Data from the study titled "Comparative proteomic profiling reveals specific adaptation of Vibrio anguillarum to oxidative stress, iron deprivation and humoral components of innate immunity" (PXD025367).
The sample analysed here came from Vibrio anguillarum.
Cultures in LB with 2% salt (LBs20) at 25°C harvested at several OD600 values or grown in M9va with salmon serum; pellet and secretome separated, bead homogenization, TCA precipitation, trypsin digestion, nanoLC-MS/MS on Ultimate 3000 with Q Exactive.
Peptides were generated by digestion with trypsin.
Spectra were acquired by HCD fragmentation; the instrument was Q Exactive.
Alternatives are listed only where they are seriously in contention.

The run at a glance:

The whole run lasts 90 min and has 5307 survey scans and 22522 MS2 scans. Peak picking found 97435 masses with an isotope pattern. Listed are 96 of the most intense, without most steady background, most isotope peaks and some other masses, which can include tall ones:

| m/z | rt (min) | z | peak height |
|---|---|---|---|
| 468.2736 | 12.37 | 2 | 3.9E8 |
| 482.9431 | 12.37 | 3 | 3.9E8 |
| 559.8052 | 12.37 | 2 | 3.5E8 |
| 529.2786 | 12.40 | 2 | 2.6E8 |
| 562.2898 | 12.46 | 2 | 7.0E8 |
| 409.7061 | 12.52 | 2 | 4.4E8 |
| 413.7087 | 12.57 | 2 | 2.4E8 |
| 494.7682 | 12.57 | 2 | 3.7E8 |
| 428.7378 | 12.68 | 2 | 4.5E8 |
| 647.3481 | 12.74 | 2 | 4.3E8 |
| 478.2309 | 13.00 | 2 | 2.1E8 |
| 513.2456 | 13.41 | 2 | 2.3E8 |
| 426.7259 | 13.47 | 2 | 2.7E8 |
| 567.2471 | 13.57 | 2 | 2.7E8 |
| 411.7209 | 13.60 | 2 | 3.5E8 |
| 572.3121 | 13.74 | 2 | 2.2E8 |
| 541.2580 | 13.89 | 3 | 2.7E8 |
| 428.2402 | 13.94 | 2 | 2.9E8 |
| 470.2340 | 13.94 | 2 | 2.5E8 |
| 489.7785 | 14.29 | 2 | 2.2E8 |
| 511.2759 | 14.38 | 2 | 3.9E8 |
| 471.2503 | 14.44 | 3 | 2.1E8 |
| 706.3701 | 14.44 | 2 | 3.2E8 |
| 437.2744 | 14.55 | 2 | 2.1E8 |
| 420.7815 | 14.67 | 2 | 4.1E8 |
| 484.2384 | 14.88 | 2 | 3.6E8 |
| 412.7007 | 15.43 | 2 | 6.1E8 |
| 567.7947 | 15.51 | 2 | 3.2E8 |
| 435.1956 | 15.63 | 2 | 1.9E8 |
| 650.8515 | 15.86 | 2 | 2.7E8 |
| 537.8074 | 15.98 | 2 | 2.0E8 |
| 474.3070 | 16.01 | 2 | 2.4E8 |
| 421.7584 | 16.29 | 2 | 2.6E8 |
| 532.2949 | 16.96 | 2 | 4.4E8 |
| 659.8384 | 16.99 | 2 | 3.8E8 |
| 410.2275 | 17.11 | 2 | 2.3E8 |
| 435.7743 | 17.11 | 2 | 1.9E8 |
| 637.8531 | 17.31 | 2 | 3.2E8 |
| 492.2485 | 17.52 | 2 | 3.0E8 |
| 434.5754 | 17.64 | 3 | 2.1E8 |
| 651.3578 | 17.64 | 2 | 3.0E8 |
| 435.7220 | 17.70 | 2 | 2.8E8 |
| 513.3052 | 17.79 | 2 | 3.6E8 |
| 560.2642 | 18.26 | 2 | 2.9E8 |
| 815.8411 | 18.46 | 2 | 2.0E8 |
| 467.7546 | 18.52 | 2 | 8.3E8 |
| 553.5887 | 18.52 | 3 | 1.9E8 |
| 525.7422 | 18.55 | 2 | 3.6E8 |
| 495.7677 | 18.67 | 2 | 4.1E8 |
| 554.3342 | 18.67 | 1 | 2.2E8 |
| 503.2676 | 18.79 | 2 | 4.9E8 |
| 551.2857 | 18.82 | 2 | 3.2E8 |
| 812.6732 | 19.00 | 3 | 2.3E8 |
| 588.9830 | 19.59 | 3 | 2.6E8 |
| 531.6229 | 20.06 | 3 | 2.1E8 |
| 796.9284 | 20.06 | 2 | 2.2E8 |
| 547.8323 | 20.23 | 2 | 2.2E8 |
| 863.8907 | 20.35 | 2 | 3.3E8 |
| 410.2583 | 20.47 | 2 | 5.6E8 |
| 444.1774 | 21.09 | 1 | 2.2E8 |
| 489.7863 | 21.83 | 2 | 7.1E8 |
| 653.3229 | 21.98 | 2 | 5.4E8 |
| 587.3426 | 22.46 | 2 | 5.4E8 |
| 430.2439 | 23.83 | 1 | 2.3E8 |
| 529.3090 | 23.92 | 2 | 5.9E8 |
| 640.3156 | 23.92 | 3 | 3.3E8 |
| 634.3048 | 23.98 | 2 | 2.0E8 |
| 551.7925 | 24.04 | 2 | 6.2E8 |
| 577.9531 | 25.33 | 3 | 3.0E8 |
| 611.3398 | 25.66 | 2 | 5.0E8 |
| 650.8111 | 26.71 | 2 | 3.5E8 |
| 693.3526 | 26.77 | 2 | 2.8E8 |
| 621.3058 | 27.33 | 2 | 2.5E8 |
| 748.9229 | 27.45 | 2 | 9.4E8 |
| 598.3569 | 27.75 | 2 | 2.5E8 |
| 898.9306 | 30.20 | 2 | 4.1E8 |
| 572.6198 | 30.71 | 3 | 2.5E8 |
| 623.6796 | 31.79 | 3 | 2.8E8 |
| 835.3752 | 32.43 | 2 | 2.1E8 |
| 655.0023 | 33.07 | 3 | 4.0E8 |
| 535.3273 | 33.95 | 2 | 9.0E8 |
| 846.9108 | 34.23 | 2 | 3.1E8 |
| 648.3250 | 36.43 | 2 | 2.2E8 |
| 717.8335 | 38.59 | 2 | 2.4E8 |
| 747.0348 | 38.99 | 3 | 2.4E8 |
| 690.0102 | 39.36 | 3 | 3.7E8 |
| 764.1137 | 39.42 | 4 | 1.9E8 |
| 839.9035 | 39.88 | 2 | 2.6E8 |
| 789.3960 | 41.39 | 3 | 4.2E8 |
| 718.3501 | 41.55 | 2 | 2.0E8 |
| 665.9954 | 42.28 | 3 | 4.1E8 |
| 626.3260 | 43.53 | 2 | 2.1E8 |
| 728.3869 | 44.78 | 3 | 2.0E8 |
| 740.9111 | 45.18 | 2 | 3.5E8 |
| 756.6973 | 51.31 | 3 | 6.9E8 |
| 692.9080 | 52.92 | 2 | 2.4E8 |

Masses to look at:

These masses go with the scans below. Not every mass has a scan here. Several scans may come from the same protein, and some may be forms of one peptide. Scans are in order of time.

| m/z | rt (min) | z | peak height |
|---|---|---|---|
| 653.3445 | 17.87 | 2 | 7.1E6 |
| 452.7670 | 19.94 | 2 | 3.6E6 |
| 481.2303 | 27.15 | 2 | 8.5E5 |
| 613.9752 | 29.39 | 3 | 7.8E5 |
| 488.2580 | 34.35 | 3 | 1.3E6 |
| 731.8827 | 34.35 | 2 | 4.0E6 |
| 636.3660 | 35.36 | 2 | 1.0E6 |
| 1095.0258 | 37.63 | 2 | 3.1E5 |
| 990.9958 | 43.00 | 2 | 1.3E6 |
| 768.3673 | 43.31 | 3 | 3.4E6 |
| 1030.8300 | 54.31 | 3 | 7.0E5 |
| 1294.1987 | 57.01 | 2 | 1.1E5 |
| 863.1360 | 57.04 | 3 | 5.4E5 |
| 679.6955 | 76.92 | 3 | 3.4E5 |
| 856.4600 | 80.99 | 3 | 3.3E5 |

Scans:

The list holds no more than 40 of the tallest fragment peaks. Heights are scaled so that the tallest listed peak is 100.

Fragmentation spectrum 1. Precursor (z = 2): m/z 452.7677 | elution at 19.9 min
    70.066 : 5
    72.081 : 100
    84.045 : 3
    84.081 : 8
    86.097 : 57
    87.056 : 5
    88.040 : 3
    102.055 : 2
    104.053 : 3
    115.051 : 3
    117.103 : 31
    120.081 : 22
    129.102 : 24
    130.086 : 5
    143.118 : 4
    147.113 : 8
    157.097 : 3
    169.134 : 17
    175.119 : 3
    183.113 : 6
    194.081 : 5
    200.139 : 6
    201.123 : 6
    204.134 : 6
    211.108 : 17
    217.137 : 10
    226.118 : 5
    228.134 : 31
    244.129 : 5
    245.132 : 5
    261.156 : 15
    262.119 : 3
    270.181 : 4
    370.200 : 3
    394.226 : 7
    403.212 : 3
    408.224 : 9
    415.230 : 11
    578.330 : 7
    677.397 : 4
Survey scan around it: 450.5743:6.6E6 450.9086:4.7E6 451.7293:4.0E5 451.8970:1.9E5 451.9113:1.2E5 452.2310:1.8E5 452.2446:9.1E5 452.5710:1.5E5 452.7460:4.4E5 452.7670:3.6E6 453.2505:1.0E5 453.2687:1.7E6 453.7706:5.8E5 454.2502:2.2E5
Marked peaks:
- 72.081: Imm-V
- 84.045: Imm-Q-NH3
- 84.081: Imm-K-NH3
- 86.097: Imm-L/I
- 87.056: Imm-N
- 120.081: Imm-F
- 129.102: y1-H2O
- 130.086: y1-NH3
- 147.113: y1
- 157.097: int. VG
- 200.139: a2
- 211.108: b2-NH3
- 228.134: b2
- 244.129: y2-NH3
- 261.156: y2
- 262.119: int. FN
- 270.181: int. VGL
- 408.224: y3
- 578.330: y5
- 677.397: y6
Matches:
1. VQVGLFNK (confidence 85%)
2. other (confidence 15%)

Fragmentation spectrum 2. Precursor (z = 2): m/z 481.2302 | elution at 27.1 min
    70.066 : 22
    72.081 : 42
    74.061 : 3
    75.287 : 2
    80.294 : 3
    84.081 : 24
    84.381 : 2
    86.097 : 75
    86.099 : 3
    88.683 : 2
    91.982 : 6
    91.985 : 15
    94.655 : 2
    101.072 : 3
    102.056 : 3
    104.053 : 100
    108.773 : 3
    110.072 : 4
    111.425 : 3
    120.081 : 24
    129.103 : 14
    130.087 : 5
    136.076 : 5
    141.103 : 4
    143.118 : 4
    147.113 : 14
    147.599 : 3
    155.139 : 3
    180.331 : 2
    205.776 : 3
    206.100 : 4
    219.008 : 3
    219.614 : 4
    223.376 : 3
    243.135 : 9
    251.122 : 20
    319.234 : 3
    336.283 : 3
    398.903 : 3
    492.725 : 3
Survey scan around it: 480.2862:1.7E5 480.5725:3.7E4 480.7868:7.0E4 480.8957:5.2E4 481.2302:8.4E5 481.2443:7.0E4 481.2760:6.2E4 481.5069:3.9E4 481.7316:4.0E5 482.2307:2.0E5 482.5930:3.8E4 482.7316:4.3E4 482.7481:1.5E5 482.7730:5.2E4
Marked peaks: no ion series assigned
Matches: unassigned

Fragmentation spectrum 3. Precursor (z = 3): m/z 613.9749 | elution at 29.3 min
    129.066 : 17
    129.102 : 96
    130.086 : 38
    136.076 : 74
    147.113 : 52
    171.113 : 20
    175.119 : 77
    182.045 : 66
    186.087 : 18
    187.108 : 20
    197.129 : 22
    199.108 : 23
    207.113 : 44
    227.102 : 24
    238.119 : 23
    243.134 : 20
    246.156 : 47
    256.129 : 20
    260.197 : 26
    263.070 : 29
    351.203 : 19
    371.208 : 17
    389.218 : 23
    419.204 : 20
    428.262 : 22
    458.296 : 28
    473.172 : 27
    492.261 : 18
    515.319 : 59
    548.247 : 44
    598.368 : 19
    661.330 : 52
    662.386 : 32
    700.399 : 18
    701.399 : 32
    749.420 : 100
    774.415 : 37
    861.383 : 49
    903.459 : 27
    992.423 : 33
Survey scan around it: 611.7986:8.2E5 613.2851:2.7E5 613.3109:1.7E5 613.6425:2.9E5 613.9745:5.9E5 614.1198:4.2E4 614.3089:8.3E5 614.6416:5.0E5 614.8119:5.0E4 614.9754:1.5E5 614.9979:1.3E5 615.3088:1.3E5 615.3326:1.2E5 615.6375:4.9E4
Marked peaks:
- 129.102: y1-H2O
- 130.086: y1-NH3
- 136.076: Imm-Y
- 147.113: y1
- 238.119: int. GPT-H2O
- 256.129: int. GPT
- 260.197: y2
- 371.208: b3-H2O
- 389.218: b3
- 458.296: y4
- 473.172: int. PEMD
- 515.319: y5
- 662.386: y6
- 749.420: y7
- 861.383: b7
- 992.423: b8
Matches:
1. KPYPEMDMVSFGPTIK (confidence 99%)

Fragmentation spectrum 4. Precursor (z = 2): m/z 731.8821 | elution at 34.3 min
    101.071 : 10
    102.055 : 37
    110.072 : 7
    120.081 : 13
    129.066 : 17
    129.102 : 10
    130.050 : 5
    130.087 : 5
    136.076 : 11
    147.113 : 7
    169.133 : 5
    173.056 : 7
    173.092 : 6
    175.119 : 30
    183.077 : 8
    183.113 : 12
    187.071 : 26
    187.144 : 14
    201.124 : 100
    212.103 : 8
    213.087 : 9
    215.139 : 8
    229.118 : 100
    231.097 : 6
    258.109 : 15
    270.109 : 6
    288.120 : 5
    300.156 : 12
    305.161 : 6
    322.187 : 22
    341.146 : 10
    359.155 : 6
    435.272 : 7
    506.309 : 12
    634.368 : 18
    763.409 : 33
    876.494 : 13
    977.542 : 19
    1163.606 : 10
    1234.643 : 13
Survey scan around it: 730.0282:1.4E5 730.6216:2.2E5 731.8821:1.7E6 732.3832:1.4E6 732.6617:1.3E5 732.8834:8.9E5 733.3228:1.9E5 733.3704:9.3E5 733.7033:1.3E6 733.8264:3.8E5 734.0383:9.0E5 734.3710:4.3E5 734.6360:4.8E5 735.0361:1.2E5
Marked peaks:
- 101.071: Imm-Q
- 102.055: Imm-E
- 120.081: Imm-F
- 129.066: int. AG
- 175.119: y1
- 187.071: int. GE
- 187.144: int. TI-CO
- 201.124: a2
- 213.087: int. ET-H2O
- 215.139: int. TI
- 229.118: b2
- 231.097: int. ET
- 258.109: int. EQ
- 270.109: int. GET-H2O
- 288.120: int. GET
- 300.156: b3
- 305.161: y2-NH3
- 322.187: y2
- 359.155: int. AGET
- 435.272: y3
- 506.309: y4
- 634.368: y5
- 763.409: y6
- 876.494: y7
- 977.542: y8
- 1163.606: y10
- 1234.643: y11
Matches:
1. VEAGETIEQAIFR (confidence 99%)

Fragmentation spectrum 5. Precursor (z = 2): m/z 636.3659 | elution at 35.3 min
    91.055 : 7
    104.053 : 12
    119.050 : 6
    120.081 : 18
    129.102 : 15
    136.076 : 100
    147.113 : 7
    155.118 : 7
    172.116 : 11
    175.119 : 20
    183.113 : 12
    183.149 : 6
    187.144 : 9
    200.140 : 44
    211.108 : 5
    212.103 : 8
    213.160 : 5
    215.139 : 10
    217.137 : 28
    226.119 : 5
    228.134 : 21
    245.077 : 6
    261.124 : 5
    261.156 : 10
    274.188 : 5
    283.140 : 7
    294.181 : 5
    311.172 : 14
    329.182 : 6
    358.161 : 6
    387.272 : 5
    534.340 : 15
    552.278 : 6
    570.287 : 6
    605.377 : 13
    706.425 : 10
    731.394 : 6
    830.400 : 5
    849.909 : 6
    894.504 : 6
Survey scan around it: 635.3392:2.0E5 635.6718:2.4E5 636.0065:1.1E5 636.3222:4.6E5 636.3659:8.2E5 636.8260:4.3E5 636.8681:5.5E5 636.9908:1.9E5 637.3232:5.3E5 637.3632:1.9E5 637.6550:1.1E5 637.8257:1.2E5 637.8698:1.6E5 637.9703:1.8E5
Marked peaks:
- 129.102: y1-H2O
- 147.113: y1
- 200.140: a2
- 211.108: b2-NH3
- 228.134: b2
- 261.156: y2
- 311.172: b3-H2O
- 329.182: b3
- 358.161: int. IDE
- 731.394: y6
Matches:
1. NLTLVIDELNK (confidence 99%)

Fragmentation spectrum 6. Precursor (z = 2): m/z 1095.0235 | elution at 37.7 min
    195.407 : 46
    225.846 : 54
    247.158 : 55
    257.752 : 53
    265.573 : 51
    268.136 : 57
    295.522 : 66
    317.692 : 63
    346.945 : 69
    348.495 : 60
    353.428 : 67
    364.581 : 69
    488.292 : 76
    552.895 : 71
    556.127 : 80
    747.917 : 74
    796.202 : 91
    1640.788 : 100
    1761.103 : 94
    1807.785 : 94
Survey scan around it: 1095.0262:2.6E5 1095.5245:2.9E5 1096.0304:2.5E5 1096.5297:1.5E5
Marked peaks: no ion series assigned
Matches: no peptide assigned

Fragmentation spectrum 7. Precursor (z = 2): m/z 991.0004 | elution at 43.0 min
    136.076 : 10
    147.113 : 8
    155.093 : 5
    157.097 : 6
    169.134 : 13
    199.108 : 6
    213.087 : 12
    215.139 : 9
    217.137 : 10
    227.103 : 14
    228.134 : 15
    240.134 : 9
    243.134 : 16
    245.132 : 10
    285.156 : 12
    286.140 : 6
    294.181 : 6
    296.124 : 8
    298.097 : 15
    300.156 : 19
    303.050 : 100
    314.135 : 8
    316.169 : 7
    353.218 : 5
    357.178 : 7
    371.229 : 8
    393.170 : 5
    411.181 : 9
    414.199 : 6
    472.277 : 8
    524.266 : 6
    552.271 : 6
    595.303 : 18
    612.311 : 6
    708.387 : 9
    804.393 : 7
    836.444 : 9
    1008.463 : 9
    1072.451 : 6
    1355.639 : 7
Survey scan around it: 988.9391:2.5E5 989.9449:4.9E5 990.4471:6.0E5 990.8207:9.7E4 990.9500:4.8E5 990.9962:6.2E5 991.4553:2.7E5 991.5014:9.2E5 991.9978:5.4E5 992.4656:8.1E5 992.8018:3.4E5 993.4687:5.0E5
Marked peaks:
- 147.113: y1
- 215.139: a2
- 243.134: b2
- 294.181: y2
- 300.156: b3
- 612.311: y5
- 1072.451: y9
- 1355.639: y12
Matches:
1. IEGVQVGLINC(cam)ADNGFFK (confidence 90%)

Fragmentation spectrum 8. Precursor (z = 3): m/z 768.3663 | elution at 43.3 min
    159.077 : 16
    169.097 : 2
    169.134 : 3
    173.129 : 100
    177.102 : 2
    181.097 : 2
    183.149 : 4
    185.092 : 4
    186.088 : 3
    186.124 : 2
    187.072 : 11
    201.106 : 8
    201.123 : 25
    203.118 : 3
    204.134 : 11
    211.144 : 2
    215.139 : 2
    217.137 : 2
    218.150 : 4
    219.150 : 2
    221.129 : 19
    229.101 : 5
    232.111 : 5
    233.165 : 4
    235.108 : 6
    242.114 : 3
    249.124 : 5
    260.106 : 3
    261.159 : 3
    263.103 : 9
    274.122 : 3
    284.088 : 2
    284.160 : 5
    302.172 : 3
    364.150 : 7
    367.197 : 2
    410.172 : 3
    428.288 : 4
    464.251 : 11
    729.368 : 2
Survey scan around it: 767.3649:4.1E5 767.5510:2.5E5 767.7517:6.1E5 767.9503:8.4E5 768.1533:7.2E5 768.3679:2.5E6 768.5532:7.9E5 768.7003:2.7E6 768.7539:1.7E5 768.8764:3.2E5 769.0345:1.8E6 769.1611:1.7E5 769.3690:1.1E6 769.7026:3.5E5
Marked peaks:
- 173.129: a2
- 186.124: y2-H2O
- 201.123: b2
- 204.134: y2
- 215.139: int. LT
- 221.129: int. TF-CO
- 232.111: int. C(cam)V-CO
- 233.165: int. FI-CO
- 235.108: int. FD-CO
- 249.124: int. TF
- 260.106: int. C(cam)V
- 261.159: int. FI
- 263.103: int. FD
- 274.122: int. IC(cam)
- 284.160: b3-H2O
- 302.172: b3
- 364.150: int. TFD
- 367.197: y3
- 410.172: int. FDF
- 464.251: y4
- 729.368: y6
Matches:
1. SLTFDFIC(cam)VTQFDHQPYGK (confidence 90%)

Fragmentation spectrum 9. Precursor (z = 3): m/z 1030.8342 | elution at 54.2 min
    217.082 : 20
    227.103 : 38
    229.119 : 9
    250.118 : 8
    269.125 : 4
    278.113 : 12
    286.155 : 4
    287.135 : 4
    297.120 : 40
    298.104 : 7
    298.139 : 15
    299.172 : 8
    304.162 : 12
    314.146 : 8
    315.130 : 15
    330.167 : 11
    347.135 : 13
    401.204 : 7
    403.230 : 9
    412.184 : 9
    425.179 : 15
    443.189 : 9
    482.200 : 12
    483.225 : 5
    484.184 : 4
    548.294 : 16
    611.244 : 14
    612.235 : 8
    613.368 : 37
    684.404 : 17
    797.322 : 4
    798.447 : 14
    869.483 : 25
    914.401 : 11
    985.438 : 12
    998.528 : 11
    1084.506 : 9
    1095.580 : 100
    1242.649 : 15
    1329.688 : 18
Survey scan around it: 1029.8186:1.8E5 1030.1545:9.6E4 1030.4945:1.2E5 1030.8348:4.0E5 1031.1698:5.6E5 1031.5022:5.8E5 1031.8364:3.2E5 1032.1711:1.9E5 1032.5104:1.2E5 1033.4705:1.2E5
Marked peaks:
- 217.082: int. SE
- 227.103: int. PE
- 229.119: int. VE
- 250.118: int. NY-CO
- 278.113: int. NY
- 286.155: y2-H2O
- 287.135: a3
- 297.120: b3-H2O
- 298.104: b3-NH3
- 298.139: int. PEA
- 299.172: int. LAN
- 304.162: y2
- 314.146: int. GQQ
- 315.130: b3
- 330.167: int. SEL
- 401.204: int. SELA
- 403.230: y3
- 412.184: int. PEAN
- 425.179: b4-H2O
- 443.189: b4
- 482.200: b5-H2O
- 548.294: y10²⁺
- 611.244: b6-H2O
- 613.368: y5
- 684.404: y6
- 797.322: b7-H2O
- 798.447: y7
- 869.483: y8
- 914.401: b8
- 985.438: b9
- 998.528: y9
- 1084.506: b10
- 1095.580: y10
- 1242.649: y11
- 1329.688: y12
Matches:
1. EGQQGEWVAVSELANYSFPEANAPIVER (confidence 99%)

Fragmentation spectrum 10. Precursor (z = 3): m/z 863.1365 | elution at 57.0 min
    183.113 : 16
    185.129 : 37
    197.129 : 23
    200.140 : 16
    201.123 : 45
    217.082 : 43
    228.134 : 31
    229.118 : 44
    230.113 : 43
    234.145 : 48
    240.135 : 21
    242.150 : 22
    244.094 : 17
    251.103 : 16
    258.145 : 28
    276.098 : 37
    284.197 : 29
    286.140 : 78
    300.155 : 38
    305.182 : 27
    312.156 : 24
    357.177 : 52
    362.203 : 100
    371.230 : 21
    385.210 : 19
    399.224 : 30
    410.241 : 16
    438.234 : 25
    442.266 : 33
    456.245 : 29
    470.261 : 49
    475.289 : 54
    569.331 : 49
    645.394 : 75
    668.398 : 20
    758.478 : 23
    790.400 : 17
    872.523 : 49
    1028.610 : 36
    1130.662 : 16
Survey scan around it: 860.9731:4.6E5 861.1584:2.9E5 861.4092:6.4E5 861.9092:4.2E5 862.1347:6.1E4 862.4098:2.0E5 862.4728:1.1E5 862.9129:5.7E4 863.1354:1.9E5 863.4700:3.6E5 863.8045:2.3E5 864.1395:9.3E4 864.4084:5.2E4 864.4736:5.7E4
Marked peaks:
- 183.113: int. LS-H2O
- 185.129: int. LA
- 200.140: int. NL-CO
- 201.123: int. LS
- 217.082: int. SE
- 228.134: int. NL
- 229.118: int. LD
- 234.145: y2
- 242.150: int. LGA
- 258.145: a3
- 284.197: int. LAV
- 286.140: b3
- 300.155: int. DLA
- 305.182: y3
- 362.203: y4
- 371.230: y8-NH3²⁺
- 399.224: b4
- 442.266: a5
- 470.261: b5
- 475.289: y5
- 569.331: b6
- 645.394: y7
- 668.398: b7
- 758.478: y8
- 872.523: y9
- 1028.610: y11
Matches:
1. GLDLAVVGLSETDSTTGVNLGLLGASK (confidence 99%)

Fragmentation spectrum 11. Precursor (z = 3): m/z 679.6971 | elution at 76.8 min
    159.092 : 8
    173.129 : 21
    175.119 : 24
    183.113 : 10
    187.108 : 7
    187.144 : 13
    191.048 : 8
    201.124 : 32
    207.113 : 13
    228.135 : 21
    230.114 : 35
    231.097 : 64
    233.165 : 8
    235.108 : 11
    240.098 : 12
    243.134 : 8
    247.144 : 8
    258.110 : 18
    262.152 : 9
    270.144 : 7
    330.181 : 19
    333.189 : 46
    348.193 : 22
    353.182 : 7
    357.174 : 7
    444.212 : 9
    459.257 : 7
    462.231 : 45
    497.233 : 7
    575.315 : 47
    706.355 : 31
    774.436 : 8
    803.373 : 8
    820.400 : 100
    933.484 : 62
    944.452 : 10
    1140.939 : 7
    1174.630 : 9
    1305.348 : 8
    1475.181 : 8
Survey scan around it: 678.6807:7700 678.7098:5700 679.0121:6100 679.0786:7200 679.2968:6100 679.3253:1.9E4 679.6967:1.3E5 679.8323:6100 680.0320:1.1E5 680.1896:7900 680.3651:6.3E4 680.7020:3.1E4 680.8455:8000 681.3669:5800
Marked peaks:
- 173.129: a2
- 175.119: y1
- 183.113: b2-H2O
- 187.108: int. SV
- 201.124: b2
- 207.113: int. SF-CO
- 228.135: int. IN
- 230.114: int. EQ-CO
- 235.108: int. SF
- 240.098: int. EQ-H2O
- 243.134: int. LE
- 247.144: int. FV
- 258.110: int. EQ
- 262.152: y2
- 330.181: b3-H2O
- 333.189: y3
- 348.193: b3
- 357.174: int. VEQ
- 444.212: int. SVEQ
- 462.231: y4
- 575.315: y5
- 706.355: y6
- 803.373: y7-NH3
- 820.400: y7
- 933.484: y8
- 1174.630: y10
Matches:
1. ISFVTSVEQIINMLEASR (confidence 99%)

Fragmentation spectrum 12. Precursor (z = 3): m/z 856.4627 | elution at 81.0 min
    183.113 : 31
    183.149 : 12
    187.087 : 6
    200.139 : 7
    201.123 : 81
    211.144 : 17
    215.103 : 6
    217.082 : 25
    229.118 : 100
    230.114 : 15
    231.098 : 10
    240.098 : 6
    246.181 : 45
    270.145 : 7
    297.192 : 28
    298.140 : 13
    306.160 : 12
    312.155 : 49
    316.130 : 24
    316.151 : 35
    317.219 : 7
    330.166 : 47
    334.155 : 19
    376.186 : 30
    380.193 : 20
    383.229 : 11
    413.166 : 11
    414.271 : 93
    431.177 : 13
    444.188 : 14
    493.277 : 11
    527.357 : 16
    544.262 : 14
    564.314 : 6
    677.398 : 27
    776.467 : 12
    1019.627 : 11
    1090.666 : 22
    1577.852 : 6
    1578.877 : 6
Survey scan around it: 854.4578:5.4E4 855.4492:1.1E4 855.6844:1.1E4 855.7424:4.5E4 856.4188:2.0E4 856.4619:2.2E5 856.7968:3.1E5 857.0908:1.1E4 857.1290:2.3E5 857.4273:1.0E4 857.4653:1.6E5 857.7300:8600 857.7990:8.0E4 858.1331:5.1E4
Marked peaks:
- 183.149: int. IP-CO
- 200.139: int. AK
- 201.123: a2
- 211.144: int. IP
- 215.103: int. VD
- 217.082: int. DT
- 229.118: b2
- 246.181: y2
- 297.192: int. PAK
- 298.140: int. DTV-H2O
- 306.160: int. FW-CO
- 312.155: b3-H2O
- 316.130: int. WE
- 316.151: int. DTV
- 317.219: y3
- 330.166: b3
- 334.155: int. FW
- 376.186: int. DLF
- 380.193: int. LEH
- 414.271: y4
- 431.177: int. DTVD
- 444.188: int. WEQ
- 493.277: int. LLEH
- 527.357: y5
- 544.262: b5
- 1019.627: y9
- 1090.666: y10
Matches:
1. IDTVDLFWEQMVALLEHIPAKV (confidence 90%)

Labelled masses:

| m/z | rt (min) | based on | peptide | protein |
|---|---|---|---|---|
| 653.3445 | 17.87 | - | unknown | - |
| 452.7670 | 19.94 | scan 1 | VQVGLFNK | PhaC PHA synthase (A0A191W6R2) |
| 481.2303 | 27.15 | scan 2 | unknown | - |
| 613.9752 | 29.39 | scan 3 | KPYPEMDMVSFGPTIK | Cytosol non-specific dipeptidase (A0ABD4QSG0) |
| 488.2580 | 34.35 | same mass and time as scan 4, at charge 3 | VEAGETIEQAIFR | mutT |
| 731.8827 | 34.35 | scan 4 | VEAGETIEQAIFR | mutT |
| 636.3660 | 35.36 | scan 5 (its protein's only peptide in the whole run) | NLTLVIDELNK | UPF0325 protein ERJ77_04220 (A0AAW4B832) (rests on one peptide) |
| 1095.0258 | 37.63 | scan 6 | unknown | - |
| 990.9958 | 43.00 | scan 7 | IEGVQVGLINC(cam)ADNGFFK | PhaC PHA synthase (A0A191W6R2) |
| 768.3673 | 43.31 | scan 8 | SLTFDFIC(cam)VTQFDHQPYGK | mutT |
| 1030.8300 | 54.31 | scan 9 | EGQQGEWVAVSELANYSFPEANAPIVER | mutT |
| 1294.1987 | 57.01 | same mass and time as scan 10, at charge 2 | GLDLAVVGLSETDSTTGVNLGLLGASK | PhaC PHA synthase (A0A191W6R2) |
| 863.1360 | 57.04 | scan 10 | GLDLAVVGLSETDSTTGVNLGLLGASK | PhaC PHA synthase (A0A191W6R2) |
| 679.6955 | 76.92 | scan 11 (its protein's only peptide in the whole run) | ISFVTSVEQIINMLEASR | ABC transporter substrate-binding protein (A0AAW4AZK0) (rests on one peptide) |
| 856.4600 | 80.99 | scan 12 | IDTVDLFWEQMVALLEHIPAKV | Cytosol non-specific dipeptidase (A0ABD4QSG0) |

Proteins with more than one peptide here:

- Scans 1, 7 and 10: 3 peptides of PhaC PHA synthase (EAY07_07755, A0A191W6R2). These scans cover residues 58-84, 148-155 and 159-176 of its 185 residues.
- Scans 3 and 12: 2 peptides of Cytosol non-specific dipeptidase (PL14_05620, A0ABD4QSG0). These scans cover residues 443-458 and 469-490 of its 490 residues.
- Scans 4, 8 and 9: 3 peptides of 8-oxo-dGTP diphosphatase (mutT, A0AAW4ADE2). These scans cover residues 41-53 and 80-126 of its 132 residues.